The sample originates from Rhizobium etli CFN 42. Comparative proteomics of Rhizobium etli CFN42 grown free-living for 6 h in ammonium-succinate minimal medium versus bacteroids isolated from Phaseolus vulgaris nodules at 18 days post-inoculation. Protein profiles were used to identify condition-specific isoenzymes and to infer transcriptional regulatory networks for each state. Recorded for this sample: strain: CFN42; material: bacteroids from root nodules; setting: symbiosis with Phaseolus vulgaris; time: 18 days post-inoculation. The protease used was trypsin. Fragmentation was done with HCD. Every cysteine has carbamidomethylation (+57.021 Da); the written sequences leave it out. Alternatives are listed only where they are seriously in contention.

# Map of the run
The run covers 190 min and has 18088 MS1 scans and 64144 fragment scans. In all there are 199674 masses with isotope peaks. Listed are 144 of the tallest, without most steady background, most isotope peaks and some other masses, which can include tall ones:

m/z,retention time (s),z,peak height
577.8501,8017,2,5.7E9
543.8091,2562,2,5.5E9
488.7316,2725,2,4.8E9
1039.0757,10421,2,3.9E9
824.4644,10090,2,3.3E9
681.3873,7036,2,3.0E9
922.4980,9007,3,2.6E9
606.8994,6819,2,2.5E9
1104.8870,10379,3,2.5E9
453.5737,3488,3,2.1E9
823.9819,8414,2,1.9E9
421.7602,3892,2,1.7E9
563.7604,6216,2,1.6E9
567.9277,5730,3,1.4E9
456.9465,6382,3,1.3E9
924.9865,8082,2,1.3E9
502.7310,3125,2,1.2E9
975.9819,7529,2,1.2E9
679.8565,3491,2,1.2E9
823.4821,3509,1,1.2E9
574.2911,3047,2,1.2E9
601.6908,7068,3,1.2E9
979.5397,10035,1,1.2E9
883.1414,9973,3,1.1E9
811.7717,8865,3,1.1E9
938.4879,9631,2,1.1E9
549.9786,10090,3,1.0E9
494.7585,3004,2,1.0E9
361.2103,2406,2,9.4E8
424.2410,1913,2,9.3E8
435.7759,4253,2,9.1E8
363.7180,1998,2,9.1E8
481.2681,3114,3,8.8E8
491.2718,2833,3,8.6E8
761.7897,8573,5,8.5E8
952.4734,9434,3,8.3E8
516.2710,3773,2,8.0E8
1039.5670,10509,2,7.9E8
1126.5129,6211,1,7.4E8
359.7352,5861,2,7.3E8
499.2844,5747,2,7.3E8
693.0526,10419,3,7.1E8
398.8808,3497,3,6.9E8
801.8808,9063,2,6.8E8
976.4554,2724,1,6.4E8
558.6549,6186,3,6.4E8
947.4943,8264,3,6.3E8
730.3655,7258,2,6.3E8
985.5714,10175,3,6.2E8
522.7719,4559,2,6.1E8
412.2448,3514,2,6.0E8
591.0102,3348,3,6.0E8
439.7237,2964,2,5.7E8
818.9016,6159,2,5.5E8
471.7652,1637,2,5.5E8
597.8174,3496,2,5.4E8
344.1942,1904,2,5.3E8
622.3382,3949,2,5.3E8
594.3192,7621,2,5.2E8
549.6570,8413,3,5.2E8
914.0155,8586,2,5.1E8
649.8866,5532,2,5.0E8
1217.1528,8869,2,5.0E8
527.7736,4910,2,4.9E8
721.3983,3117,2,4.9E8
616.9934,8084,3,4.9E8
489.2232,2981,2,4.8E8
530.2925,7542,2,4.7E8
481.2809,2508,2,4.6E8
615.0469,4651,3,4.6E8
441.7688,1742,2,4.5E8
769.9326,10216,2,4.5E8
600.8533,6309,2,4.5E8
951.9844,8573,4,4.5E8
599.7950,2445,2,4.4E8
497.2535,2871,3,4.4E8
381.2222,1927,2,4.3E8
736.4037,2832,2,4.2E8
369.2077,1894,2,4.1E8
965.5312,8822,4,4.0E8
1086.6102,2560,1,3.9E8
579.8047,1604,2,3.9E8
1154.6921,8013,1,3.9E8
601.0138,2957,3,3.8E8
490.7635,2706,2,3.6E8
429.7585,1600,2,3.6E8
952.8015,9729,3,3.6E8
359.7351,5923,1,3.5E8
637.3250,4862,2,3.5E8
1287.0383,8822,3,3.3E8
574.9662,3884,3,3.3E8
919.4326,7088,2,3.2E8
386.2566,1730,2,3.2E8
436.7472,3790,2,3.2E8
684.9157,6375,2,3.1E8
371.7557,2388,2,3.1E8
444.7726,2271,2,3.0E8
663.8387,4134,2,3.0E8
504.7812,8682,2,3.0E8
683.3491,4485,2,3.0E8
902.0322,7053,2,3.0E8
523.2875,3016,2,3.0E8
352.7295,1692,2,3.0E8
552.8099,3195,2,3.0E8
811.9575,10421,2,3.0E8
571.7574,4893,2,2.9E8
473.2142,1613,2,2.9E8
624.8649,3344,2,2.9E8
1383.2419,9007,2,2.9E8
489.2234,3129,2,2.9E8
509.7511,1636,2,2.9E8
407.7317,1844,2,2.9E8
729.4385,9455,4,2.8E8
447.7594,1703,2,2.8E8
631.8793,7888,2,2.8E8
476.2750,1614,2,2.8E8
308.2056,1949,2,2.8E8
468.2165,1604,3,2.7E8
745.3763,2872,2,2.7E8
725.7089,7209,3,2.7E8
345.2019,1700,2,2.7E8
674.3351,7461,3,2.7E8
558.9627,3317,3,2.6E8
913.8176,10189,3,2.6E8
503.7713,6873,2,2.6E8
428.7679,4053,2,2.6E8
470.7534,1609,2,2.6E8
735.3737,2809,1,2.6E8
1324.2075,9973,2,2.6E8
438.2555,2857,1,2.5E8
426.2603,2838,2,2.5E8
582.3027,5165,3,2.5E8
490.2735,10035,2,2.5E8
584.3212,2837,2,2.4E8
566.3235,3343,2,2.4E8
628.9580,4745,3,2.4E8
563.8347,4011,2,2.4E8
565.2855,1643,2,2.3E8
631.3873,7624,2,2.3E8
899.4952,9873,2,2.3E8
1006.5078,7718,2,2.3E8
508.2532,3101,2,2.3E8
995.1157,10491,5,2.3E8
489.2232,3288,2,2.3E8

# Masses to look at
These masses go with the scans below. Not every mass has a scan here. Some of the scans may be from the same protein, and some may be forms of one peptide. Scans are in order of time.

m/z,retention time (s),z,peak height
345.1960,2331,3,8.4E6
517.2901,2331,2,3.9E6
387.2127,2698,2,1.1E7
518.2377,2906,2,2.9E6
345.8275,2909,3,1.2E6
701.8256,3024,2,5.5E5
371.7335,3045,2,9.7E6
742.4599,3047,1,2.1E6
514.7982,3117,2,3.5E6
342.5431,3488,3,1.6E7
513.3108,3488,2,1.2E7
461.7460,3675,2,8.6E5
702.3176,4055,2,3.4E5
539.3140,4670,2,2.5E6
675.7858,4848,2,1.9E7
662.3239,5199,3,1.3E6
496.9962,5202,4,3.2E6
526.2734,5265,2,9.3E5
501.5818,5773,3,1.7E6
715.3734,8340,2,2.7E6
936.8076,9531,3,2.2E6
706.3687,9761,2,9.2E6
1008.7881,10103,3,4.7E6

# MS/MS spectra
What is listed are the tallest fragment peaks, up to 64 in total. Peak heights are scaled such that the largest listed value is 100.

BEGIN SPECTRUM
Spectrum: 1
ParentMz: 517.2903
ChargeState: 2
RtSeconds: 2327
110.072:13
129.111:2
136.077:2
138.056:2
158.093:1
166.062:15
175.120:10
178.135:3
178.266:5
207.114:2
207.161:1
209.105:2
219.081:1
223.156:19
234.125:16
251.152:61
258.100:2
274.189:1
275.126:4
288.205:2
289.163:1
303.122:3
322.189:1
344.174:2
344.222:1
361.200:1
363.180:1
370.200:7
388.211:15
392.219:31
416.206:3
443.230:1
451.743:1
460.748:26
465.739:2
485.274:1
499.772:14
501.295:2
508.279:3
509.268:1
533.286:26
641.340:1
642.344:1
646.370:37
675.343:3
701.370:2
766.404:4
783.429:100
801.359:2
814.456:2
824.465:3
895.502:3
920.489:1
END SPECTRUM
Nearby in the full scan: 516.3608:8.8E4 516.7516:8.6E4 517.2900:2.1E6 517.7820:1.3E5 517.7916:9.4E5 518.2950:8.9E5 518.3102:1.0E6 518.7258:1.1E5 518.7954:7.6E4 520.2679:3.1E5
Annotated peaks:
175.120 → y1 +R
361.200 → y2 +W
533.286 → y4 +AT
646.370 → y5 +I
783.429 → y6 +H
392.219 → y6^2
920.489 → y7 +H
460.748 → y7^2
251.152 → b2 +LH
388.211 → b3 +H
501.295 → b4 +I
158.093 → y1-NH3
344.174 → y2-NH3
766.404 → y6-NH3
451.743 → y7-H2O^2
370.200 → b3-H2O
223.156 → a2
275.126 → internal HH
322.189 → internal HIA
110.072 → imm. H
Likeliest peptide: LHHIATWR (prob. 99%)
Protein: Orotate phosphoribosyltransferase (pyrE, Q2KCZ1)

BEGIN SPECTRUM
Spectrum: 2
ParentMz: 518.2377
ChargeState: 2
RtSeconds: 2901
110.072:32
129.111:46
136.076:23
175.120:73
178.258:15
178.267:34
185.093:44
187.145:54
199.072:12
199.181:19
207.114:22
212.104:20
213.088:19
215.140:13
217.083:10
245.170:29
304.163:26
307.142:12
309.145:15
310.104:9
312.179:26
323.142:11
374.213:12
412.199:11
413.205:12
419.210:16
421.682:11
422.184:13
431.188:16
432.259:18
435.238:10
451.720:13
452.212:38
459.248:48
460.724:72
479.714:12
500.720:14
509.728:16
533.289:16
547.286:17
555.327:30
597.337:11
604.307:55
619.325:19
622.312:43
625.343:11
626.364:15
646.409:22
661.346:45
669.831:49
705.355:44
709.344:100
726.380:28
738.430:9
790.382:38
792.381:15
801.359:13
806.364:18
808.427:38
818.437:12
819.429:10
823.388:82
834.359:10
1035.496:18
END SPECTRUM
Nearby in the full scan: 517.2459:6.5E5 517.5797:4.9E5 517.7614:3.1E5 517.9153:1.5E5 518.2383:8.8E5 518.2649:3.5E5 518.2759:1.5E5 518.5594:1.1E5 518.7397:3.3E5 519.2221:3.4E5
Annotated peaks:
175.120 → y1 +R
312.179 → y2 +H
459.248 → y3 +F
622.312 → y4 +Y
709.344 → y5 +S
823.388 → y6 +N
412.199 → y6^2
460.724 → y7^2 +P
213.088 → b2 +DP
806.364 → y6-NH3
451.720 → y7-H2O^2
452.212 → y7-NH3^2
310.104 → b3-NH3
185.093 → a2
509.728 → precursor-NH3^2
212.104 → internal PN
110.072 → imm. H
136.076 → imm. Y
Likeliest peptide: DPNSYFHR (prob. 99%)
Protein: Pantothenate kinase (coaA, Q2KE63)

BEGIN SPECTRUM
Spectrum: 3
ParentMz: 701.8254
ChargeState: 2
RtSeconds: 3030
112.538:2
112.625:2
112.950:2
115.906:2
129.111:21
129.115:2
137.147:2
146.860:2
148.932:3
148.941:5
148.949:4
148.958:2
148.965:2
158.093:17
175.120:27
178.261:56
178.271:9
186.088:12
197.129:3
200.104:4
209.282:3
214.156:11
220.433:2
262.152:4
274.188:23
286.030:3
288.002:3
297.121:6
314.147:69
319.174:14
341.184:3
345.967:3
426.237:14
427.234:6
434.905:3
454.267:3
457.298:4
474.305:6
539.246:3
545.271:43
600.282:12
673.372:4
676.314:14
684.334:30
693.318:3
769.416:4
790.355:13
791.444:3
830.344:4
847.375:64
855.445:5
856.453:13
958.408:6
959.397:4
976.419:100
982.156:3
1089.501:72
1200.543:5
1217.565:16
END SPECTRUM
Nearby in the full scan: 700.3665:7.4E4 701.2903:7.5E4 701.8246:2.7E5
Annotated peaks:
175.120 → y1 +R
262.152 → y2 +S
319.174 → y3 +G
545.271 → y5 +PE
676.314 → y6 +M
790.355 → y7 +N
847.375 → y8 +G
976.419 → y9 +E
1089.501 → y10 +I
1217.565 → y11 +Q
186.088 → b2 +NA
314.147 → b3 +Q
427.234 → b4 +I
830.344 → y8-NH3
958.408 → y9-H2O
959.397 → y9-NH3
1200.543 → y11-NH3
600.282 → y11-H2O^2
297.121 → b3-NH3
539.246 → b5-NH3
158.093 → a2
693.318 → precursor-NH3^2
200.104 → internal AQ
129.115 → imm. R
Likeliest peptide: NAQIEGNMPEGSR (prob. 99%)
Protein: Orotate phosphoribosyltransferase (pyrE, Q2KCZ1)

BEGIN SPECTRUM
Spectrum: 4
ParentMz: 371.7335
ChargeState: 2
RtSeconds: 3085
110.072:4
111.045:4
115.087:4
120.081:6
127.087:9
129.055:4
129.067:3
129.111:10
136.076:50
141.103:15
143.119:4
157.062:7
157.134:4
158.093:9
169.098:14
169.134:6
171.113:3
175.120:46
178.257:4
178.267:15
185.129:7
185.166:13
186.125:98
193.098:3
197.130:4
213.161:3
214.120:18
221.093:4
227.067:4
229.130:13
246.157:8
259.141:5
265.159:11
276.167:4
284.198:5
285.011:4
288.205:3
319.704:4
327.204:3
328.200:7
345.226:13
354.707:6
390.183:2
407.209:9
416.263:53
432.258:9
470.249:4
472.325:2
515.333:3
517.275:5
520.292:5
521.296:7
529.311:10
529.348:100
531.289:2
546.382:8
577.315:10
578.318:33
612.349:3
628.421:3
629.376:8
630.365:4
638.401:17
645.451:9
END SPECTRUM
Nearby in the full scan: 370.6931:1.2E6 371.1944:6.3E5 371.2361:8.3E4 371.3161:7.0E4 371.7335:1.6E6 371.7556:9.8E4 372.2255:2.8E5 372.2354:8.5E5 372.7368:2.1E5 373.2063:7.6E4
Annotated peaks:
175.120 → y1 +R
246.157 → y2 +A
345.226 → y3 +V
416.263 → y4 +A
529.348 → y5 +L
628.421 → y6 +V
214.120 → b2 +NV
327.204 → b3 +L
158.093 → y1-NH3
229.130 → y2-NH3
328.200 → y3-NH3
186.125 → a2
143.119 → internal AV-CO
157.134 → internal LA-CO
171.113 → internal AV
185.129 → internal LA
185.166 → internal VL-CO
213.161 → internal VL
284.198 → internal VLA
Likeliest peptide: NVLAVAR (prob. 99%)
Protein: Orotate phosphoribosyltransferase (pyrE, Q2KCZ1)

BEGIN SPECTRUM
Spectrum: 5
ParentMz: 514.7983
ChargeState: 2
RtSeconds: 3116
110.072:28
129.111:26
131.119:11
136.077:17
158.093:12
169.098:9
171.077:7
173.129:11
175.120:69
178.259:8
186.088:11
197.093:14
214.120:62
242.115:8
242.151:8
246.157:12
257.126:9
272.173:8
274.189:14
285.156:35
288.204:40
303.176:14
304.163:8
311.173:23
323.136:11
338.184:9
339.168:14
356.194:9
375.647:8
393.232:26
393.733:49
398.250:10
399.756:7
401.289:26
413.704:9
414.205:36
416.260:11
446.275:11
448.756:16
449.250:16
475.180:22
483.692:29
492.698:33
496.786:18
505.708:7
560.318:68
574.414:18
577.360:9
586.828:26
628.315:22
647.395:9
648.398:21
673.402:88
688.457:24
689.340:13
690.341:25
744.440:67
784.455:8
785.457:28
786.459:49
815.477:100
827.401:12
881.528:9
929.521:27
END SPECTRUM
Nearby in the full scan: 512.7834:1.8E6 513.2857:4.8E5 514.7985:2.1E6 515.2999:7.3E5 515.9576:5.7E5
Annotated peaks:
175.120 → y1 +R
274.189 → y2 +V
446.275 → y4 +AT
560.318 → y5 +N
673.402 → y6 +I
744.440 → y7 +A
815.477 → y8 +A
929.521 → y9 +N
214.120 → b2 +VN
285.156 → b3 +A
356.194 → b4 +A
158.093 → y1-NH3
197.093 → b2-NH3
338.184 → b4-H2O
339.168 → b4-NH3
186.088 → internal NA
257.126 → internal NAA
Likeliest peptide: VNAAINATVR (prob. 99%)
Protein: Hypothetical conserved protein (RHE_CH02233, Q2K823)

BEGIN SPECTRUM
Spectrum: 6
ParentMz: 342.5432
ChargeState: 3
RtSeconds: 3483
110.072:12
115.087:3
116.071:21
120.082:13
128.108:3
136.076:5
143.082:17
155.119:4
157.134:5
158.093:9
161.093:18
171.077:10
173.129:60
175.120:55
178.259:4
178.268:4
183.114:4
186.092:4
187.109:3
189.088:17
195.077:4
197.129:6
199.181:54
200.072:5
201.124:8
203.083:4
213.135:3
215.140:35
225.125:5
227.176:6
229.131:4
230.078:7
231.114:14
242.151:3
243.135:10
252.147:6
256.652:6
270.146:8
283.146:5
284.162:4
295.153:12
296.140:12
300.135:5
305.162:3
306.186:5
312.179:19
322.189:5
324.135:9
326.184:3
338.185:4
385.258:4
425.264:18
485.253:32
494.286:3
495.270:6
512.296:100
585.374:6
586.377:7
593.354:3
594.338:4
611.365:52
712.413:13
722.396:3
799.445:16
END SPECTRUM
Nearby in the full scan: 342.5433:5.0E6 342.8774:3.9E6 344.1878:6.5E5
Annotated peaks:
175.120 → y1 +R
312.179 → y2 +H
425.264 → y3 +L
213.135 → y3^2
512.296 → y4 +S
256.652 → y4^2
611.365 → y5 +V
306.186 → y5^2
712.413 → y6 +T
799.445 → y7 +S
227.176 → b2 +LI
158.093 → y1-NH3
295.153 → y2-NH3
494.286 → y4-H2O
495.270 → y4-NH3
593.354 → y5-H2O
594.338 → y5-NH3
199.181 → a2
161.093 → internal ST-CO
171.077 → internal ST-H2O
173.129 → internal IS-CO
183.114 → internal IS-H2O
187.109 → internal VS
189.088 → internal ST
201.124 → internal IS
338.185 → internal SLH
110.072 → imm. H
Likeliest peptide: LISTVSLHR (prob. 99%)
Protein: Hypothetical conserved protein (RHE_CH03484, Q2K4J6)

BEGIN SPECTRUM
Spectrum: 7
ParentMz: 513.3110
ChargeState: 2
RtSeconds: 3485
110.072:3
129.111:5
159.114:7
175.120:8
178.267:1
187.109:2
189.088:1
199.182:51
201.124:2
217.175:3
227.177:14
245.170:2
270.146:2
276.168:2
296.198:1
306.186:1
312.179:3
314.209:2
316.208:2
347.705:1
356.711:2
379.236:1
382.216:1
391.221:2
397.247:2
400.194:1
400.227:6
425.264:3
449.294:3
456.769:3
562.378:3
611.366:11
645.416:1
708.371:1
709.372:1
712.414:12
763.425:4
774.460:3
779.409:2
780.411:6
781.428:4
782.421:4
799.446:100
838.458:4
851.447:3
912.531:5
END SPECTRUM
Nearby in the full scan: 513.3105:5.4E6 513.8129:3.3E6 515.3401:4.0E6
Same neutral mass as scan 6, in a different charge state and at about the same time. The peaks in common include that scan's b2, y1, y2, y3, y5, y5^2, y6 and y7.
Annotated peaks:
175.120 → y1 +R
312.179 → y2 +H
425.264 → y3 +L
611.366 → y5 +VS
306.186 → y5^2
712.414 → y6 +T
356.711 → y6^2
799.446 → y7 +S
400.227 → y7^2
912.531 → y8 +I
456.769 → y8^2
227.177 → b2 +LI
314.209 → b3 +S
347.705 → y6-H2O^2
782.421 → y7-NH3
391.221 → y7-H2O^2
296.198 → b3-H2O
397.247 → b4-H2O
199.182 → a2
159.114 → internal VS-CO
187.109 → internal VS
189.088 → internal ST
201.124 → internal IS
110.072 → imm. H
Likeliest peptide: LISTVSLHR (prob. 99%)
Protein: Hypothetical conserved protein (RHE_CH03484, Q2K4J6)

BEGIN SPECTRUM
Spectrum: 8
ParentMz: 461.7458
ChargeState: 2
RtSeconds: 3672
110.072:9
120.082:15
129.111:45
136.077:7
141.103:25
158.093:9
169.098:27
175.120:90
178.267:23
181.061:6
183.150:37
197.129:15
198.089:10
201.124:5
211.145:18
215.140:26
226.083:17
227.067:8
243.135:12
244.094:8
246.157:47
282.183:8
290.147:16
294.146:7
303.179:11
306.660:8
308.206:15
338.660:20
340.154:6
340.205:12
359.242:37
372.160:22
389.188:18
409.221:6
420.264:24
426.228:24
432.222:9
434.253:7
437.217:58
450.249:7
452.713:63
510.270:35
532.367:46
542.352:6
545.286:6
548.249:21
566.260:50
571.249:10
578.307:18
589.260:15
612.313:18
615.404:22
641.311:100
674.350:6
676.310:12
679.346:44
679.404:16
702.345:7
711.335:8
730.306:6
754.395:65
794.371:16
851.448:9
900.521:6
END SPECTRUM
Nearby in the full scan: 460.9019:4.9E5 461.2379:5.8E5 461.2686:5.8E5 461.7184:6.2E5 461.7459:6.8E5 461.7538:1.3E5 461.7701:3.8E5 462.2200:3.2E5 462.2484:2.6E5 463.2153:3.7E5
Annotated peaks:
175.120 → y1 +R
409.221 → y3 +AY
510.270 → y4 +T
641.311 → y5 +M
754.395 → y6 +I
851.448 → y7 +P
426.228 → y7^2
169.098 → b2 +AP
282.183 → b3 +I
158.093 → y1-NH3
141.103 → a2
136.077 → imm. Y
Likeliest peptide: APIMTAYR (prob. 99%)
Protein: Hypothetical conserved protein (RHE_CH03073, Q2K5P6)
Likely also present: QDLEFDR, 2+, precursor 461.72. Ions: b2 244.094, y2 290.147, y3 437.217, y4 566.260, y5 679.346, y6 794.371

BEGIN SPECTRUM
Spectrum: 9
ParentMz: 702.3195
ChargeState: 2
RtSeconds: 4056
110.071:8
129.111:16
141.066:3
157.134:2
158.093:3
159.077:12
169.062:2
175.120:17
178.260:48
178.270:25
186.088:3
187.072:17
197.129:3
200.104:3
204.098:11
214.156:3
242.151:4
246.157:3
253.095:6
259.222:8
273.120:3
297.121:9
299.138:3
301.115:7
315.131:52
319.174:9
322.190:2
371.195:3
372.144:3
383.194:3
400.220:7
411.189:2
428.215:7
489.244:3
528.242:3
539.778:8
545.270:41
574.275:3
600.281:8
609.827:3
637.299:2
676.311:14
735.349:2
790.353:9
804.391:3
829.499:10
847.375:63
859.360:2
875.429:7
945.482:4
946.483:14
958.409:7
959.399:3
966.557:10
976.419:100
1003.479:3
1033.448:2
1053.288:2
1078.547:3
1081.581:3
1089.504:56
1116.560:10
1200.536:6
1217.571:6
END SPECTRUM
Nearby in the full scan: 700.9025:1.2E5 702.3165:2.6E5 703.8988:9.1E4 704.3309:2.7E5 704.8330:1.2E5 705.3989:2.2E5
Compared with scan 3, the neutral mass is about 0.99 Da heavier. The peaks in common include that scan's y3, y5, y6, y7, y8, y9, y10 and y11. Moved by the same mass: that scan's b2 to 187.072, b3 to 315.131, b4 to 428.215.
Annotated peaks:
175.120 → y1 +R
319.174 → y3 +GS
545.270 → y5 +PE
676.311 → y6 +M
790.353 → y7 +N
847.375 → y8 +G
976.419 → y9 +E
1089.504 → y10 +I
1217.571 → y11 +Q
187.072 → b2 +N(deam)A
315.131 → b3 +Q
428.215 → b4 +I
859.360 → b8
158.093 → y1-NH3
528.242 → y5-NH3
958.409 → y9-H2O
959.399 → y9-NH3
1200.536 → y11-NH3
600.281 → y11-H2O^2
169.062 → b2-H2O
297.121 → b3-H2O
411.189 → b4-NH3
159.077 → a2
400.220 → a4
200.104 → internal AQ
214.156 → internal QI-CO
242.151 → internal QI
301.115 → internal EGN
371.195 → internal QIE
Likeliest peptide: N(deam)AQIEGNMPEGSR (prob. 98%)
Protein: Orotate phosphoribosyltransferase (pyrE, Q2KCZ1)

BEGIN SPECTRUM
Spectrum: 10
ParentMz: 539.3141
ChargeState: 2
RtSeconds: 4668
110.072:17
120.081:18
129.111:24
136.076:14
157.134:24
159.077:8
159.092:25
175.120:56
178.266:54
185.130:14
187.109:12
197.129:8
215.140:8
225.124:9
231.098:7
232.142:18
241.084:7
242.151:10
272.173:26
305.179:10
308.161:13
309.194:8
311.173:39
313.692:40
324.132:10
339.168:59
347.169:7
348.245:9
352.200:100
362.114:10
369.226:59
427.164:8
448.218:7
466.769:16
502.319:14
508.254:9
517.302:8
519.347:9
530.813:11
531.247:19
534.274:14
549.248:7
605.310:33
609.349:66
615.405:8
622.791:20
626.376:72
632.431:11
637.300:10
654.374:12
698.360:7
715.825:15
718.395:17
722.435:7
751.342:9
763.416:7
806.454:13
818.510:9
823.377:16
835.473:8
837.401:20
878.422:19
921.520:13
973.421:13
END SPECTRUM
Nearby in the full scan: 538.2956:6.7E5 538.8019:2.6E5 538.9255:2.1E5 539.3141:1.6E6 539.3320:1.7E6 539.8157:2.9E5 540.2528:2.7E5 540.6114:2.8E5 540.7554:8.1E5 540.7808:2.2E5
Annotated peaks:
175.120 → y1 +R
272.173 → y2 +P
626.376 → y5 +PTR
313.692 → y5^2
339.168 → b3 +(pyro)-QNI
806.454 → b7
609.349 → y5-NH3
305.179 → y5-NH3^2
722.435 → y6-NH3
311.173 → a3
Likeliest peptide: (pyro)-QNILPTRPR (prob. 95%)
Protein: Pantothenate kinase (coaA, Q2KE63)
Likely also present: SNCLALMDR, 2+, precursor 540.25. Ions: b3 362.114, y4 534.274, y5 605.310, y6 718.395, y7 878.422

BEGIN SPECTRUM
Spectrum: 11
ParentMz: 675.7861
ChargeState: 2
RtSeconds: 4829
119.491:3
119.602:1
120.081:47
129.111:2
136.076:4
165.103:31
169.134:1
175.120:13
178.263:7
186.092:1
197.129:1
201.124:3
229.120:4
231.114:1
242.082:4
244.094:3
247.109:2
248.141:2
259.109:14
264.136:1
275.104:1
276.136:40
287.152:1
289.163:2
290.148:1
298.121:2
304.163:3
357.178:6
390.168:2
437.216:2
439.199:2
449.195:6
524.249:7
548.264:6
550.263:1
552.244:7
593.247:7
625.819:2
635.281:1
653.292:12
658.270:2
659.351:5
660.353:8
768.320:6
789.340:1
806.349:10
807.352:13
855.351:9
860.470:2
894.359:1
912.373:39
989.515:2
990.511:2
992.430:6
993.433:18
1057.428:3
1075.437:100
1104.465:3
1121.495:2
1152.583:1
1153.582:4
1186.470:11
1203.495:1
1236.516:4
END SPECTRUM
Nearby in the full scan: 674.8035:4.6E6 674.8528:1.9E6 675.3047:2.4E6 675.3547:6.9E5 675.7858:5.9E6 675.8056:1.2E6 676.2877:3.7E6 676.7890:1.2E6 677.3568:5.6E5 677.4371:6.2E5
Annotated peaks:
175.120 → y1 +R
290.148 → y2 +D
437.216 → y3 +F
524.249 → y4 +S
653.292 → y5 +E
768.320 → y6 +D
855.351 → y7 +S
912.373 → y8 +G
1075.437 → y9 +Y
1203.495 → y10 +Q
276.136 → b2 +FQ
439.199 → b3 +Y
635.281 → y5-H2O
894.359 → y8-H2O
1057.428 → y9-H2O
1186.470 → y10-NH3
593.247 → y10-H2O^2
259.109 → b2-NH3
248.141 → a2
120.081 → imm. F
136.076 → imm. Y
Likeliest peptide: FQYGSDESFDR (prob. 99%)
Protein: Probable aminopeptidase protein (RHE_CH00280, Q2KDI3)

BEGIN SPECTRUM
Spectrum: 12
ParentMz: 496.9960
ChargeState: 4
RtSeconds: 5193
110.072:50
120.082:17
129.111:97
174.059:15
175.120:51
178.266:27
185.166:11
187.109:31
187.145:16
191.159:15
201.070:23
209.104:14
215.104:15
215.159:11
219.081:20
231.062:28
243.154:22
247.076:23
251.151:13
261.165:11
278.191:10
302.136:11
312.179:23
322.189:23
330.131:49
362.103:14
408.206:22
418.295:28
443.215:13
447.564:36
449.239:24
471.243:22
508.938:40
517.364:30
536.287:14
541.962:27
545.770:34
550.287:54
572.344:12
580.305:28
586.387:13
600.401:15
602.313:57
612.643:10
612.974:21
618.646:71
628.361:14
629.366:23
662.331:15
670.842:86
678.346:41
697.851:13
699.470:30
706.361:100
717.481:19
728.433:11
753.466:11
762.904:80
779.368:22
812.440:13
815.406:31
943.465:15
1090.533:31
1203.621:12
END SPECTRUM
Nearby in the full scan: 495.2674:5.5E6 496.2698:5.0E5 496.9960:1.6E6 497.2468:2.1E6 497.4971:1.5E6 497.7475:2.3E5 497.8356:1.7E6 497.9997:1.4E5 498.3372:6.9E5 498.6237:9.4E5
Annotated peaks:
175.120 → y1 +R
312.179 → y2 +H
449.239 → y3 +H
550.287 → y4 +T
678.346 → y5 +Q
815.406 → y6 +H
408.206 → y6^2
943.465 → y7 +Q
1090.533 → y8 +F
545.770 → y8^2
1203.621 → y9 +L
602.313 → y9^2
670.842 → y10^2 +H
447.564 → y10^3
706.361 → y11^2 +A
471.243 → y11^3
762.904 → y12^2 +L
508.938 → y12^3
812.440 → y13^2 +V
541.962 → y13^3
580.305 → y14^3 +D
618.646 → y15^3 +D
247.076 → b2 +MD
362.103 → b3 +D
662.331 → y10-NH3^2
697.851 → y11-NH3^2
219.081 → a2
187.109 → internal DV-CO
209.104 → internal AH
215.104 → internal DV
231.062 → internal DD
251.151 → internal HL
322.189 → internal LAH
330.131 → internal DDV
443.215 → internal DDVL
110.072 → imm. H
120.082 → imm. F
Likeliest peptide: MDDVLAHLFQHQTHHR (prob. 99%)
Protein: Hypothetical conserved protein (RHE_CH03484, Q2K4J6)

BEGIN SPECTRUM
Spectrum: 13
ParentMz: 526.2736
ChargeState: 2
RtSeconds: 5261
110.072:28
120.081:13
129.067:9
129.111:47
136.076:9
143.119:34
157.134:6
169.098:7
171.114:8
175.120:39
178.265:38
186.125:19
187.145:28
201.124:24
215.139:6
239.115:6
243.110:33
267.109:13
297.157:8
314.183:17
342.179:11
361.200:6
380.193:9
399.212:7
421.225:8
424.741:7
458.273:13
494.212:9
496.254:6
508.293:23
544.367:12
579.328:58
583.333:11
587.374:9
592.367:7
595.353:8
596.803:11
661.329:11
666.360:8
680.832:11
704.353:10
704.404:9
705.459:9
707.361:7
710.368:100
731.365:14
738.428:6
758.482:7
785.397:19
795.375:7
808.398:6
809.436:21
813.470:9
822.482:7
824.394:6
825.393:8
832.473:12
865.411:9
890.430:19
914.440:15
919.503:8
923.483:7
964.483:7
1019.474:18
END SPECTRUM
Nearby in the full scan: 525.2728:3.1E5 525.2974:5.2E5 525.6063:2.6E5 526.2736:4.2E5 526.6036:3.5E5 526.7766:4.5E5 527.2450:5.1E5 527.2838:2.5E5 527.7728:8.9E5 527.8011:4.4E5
Annotated peaks:
175.120 → y1 +R
508.293 → y4 +GYL
579.328 → y5 +A
710.368 → y6 +M
809.436 → y7 +V
923.483 → y8 +N
129.067 → b2 +GA
243.110 → b3 +N
342.179 → b4 +V
314.183 → a4
136.076 → imm. Y
Likeliest peptide: GANVMAGYLR (prob. 99%)
Protein: Long-chain-fatty-acid--acyl-carrier protein ligase protein (aas, Q2KBF4)

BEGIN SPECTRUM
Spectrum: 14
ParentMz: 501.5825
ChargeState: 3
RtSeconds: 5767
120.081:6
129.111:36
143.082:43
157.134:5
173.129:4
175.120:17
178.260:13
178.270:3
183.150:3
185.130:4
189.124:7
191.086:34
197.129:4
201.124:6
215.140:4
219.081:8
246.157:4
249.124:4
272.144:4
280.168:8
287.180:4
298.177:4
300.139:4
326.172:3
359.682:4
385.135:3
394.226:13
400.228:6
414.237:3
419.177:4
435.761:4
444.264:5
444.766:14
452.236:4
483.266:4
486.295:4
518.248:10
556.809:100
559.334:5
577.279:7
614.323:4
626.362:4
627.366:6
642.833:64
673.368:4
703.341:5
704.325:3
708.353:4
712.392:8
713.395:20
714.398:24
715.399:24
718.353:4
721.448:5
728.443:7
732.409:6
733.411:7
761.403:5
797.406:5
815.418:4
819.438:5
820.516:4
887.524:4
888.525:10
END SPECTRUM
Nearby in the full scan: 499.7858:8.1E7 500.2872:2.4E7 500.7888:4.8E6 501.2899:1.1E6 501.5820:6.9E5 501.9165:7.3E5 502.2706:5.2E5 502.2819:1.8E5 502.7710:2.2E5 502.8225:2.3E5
Annotated peaks:
175.120 → y1 +R
559.334 → y4 +EVR
280.168 → y4^2
394.226 → y6^2 +LD
556.809 → y9^2 +PID
614.323 → y10^2 +D
642.833 → y11^2 +G
708.353 → y12^2 +M
219.081 → b2 +SM
191.086 → a2
326.172 → internal DPI
Likeliest peptide: SMGDPIDLDEVRR (prob. 99%)
Protein: Pantothenate kinase (coaA, Q2KE63)

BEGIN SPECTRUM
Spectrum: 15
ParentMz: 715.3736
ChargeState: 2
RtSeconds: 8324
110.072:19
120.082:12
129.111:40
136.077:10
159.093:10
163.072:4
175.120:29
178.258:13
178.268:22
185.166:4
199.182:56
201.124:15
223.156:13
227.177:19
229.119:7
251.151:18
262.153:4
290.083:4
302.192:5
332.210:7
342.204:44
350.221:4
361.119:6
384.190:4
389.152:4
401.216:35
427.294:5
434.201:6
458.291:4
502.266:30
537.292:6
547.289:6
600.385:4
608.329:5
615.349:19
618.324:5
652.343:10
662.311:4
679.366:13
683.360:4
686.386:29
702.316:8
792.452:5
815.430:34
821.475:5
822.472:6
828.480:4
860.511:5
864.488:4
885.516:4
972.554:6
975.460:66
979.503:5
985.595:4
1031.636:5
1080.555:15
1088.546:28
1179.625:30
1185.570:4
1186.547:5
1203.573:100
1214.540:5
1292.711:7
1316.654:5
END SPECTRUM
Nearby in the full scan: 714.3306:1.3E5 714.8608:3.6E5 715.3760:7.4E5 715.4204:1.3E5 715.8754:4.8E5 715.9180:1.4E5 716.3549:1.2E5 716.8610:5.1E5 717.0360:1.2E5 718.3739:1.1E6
Annotated peaks:
175.120 → y1 +R
401.216 → y3 +PE
502.266 → y4 +T
615.349 → y5 +L
686.386 → y6 +A
815.430 → y7 +E
975.460 → y8 +C
1088.546 → y9 +L
1203.573 → y10 +D
1316.654 → y11 +I
227.177 → b2 +LI
342.204 → b3 +D
384.190 → y3-NH3
1185.570 → y10-H2O
1186.547 → y10-NH3
199.182 → a2
201.124 → internal ID-CO
229.119 → internal ID
290.083 → internal CE
361.119 → internal CEA
389.152 → internal DLC
Likeliest peptide: LIDLCEALTPER (prob. 99%)
Protein: Hypothetical conserved protein (RHE_CH03484, Q2K4J6)
Likely also present: HLVTDMVLFAAGR, 2+, precursor 715.39. Ions: b2 251.151, b3 350.221, y9 979.503, y10 1080.555, y11 1179.625, y12 1292.711

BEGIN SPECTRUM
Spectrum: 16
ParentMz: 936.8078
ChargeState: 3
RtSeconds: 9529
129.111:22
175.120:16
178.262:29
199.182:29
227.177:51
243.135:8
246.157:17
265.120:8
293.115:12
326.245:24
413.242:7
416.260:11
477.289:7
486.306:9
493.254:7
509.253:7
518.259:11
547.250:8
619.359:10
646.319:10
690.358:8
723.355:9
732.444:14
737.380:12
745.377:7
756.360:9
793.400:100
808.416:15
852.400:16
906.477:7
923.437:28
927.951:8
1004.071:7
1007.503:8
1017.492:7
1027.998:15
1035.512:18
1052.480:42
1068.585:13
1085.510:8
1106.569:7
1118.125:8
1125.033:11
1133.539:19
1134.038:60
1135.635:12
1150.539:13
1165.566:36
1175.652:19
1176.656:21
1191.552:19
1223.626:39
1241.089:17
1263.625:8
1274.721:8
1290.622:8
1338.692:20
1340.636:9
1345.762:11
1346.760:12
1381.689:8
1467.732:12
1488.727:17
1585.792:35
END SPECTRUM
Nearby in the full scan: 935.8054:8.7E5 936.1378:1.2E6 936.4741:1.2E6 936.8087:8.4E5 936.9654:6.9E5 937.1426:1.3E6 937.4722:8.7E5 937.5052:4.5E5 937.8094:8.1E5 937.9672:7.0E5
Annotated peaks:
175.120 → y1 +R
246.157 → y2 +A
547.250 → y5 +ADD
646.319 → y6 +V
906.477 → y8 +FI
1035.512 → y9 +E
518.259 → y9^2
1150.539 → y10 +D
1263.625 → y11 +L
1488.727 → y13 +PQ
1585.792 → y14 +P
793.400 → y14^2
493.254 → b5
737.380 → b7 +ML
808.416 → b8 +A
1223.626 → b13
265.120 → y5-H2O^2
509.253 → y9-H2O^2
Likeliest peptide: GQVHAMLAGTSVAPPQLDEFIVADDAR (prob. 99%)
Protein: Hypothetical conserved protein (RHE_CH03484, Q2K4J6)

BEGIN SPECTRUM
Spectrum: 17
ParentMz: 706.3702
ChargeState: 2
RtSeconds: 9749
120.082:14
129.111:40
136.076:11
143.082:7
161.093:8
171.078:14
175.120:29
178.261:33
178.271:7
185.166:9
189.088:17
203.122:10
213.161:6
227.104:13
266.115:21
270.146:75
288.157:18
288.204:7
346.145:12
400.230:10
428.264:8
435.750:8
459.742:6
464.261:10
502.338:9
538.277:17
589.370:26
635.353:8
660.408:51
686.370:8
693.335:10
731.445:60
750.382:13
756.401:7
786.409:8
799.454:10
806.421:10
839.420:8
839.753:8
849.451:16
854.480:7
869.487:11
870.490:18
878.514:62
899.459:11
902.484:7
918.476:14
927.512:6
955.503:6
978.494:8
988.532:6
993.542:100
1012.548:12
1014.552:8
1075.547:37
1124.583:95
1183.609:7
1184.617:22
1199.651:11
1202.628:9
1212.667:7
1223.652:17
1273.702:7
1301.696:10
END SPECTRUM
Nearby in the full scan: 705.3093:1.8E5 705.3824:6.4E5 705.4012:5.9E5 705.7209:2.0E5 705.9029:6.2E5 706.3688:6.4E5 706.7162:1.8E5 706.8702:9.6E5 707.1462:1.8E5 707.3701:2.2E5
Annotated peaks:
175.120 → y1 +R
288.204 → y2 +L
502.338 → y4 +TL
589.370 → y5 +S
660.408 → y6 +A
731.445 → y7 +A
878.514 → y8 +F
993.542 → y9 +D
1124.583 → y10 +M
1223.652 → y11 +V
189.088 → b2 +ST
288.157 → b3 +V
171.078 → b2-H2O
270.146 → b3-H2O
161.093 → a2
143.082 → internal AA
346.145 → internal VMD
120.082 → imm. F
Likeliest peptide: STVMDFAASTLLR (prob. 99%)
Protein: Orotate phosphoribosyltransferase (pyrE, Q2KCZ1)

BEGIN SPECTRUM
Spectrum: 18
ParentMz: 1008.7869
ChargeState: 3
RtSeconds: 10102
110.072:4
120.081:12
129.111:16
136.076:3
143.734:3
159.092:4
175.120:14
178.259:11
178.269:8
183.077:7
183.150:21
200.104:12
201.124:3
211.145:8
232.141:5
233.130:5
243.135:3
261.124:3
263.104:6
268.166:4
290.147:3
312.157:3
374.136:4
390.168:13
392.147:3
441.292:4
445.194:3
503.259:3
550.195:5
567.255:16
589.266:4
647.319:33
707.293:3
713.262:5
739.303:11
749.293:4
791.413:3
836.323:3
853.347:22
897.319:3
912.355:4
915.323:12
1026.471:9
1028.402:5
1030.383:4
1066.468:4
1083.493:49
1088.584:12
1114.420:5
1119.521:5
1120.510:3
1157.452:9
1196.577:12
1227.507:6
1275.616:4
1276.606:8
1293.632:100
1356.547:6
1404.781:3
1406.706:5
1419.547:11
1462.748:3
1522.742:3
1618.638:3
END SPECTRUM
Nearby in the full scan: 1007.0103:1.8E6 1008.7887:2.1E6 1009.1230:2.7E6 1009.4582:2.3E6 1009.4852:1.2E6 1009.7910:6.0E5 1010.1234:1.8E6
Annotated peaks: nothing assigned
Likeliest peptide: unknown

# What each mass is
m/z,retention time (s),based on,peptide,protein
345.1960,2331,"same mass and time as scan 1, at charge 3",LHHIATWR,pyrE
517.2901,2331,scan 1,LHHIATWR,pyrE
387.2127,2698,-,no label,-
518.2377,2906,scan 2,DPNSYFHR,coaA
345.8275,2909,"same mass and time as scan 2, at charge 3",DPNSYFHR,coaA
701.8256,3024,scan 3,NAQIEGNMPEGSR,pyrE
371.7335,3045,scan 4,NVLAVAR,pyrE
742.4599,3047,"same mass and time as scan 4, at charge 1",NVLAVAR,pyrE
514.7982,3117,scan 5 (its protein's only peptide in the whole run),VNAAINATVR,Hypothetical conserved protein (Q2K823) (rests on one peptide)
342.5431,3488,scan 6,LISTVSLHR,Hypothetical conserved protein (Q2K4J6)
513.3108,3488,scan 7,LISTVSLHR,Hypothetical conserved protein (Q2K4J6)
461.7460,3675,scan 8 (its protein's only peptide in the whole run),APIMTAYR,Hypothetical conserved protein (Q2K5P6) (rests on one peptide)
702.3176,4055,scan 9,N(deam)AQIEGNMPEGSR,pyrE
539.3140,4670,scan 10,(pyro)-QNILPTRPR,coaA
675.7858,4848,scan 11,FQYGSDESFDR,Probable aminopeptidase protein (Q2KDI3)
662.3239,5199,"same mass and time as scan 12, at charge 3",MDDVLAHLFQHQTHHR,Hypothetical conserved protein (Q2K4J6)
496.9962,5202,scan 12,MDDVLAHLFQHQTHHR,Hypothetical conserved protein (Q2K4J6)
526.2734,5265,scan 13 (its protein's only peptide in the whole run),GANVMAGYLR,aas (rests on one peptide)
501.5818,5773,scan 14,SMGDPIDLDEVRR,coaA
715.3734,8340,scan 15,LIDLCEALTPER,Hypothetical conserved protein (Q2K4J6)
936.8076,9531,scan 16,GQVHAMLAGTSVAPPQLDEFIVADDAR,Hypothetical conserved protein (Q2K4J6)
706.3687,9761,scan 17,STVMDFAASTLLR,pyrE
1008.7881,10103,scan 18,no label,-

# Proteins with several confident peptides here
- Scans 1, 3, 4, 9 and 17: 4 peptides of Orotate phosphoribosyltransferase (pyrE, Q2KCZ1). These scans cover residues 59-71, 116-128 and 180-194 of its 229 residues.
- Scans 2, 10 and 14: 3 peptides of Pantothenate kinase (coaA, Q2KE63). These scans cover residues 54-66, 268-275 and 302-310 of its 331 residues.
- Scans 6, 7, 12, 15 and 16: 4 peptides of Hypothetical conserved protein (RHE_CH03484, Q2K4J6). These scans cover residues 98-118 and 127-169 of its 187 residues.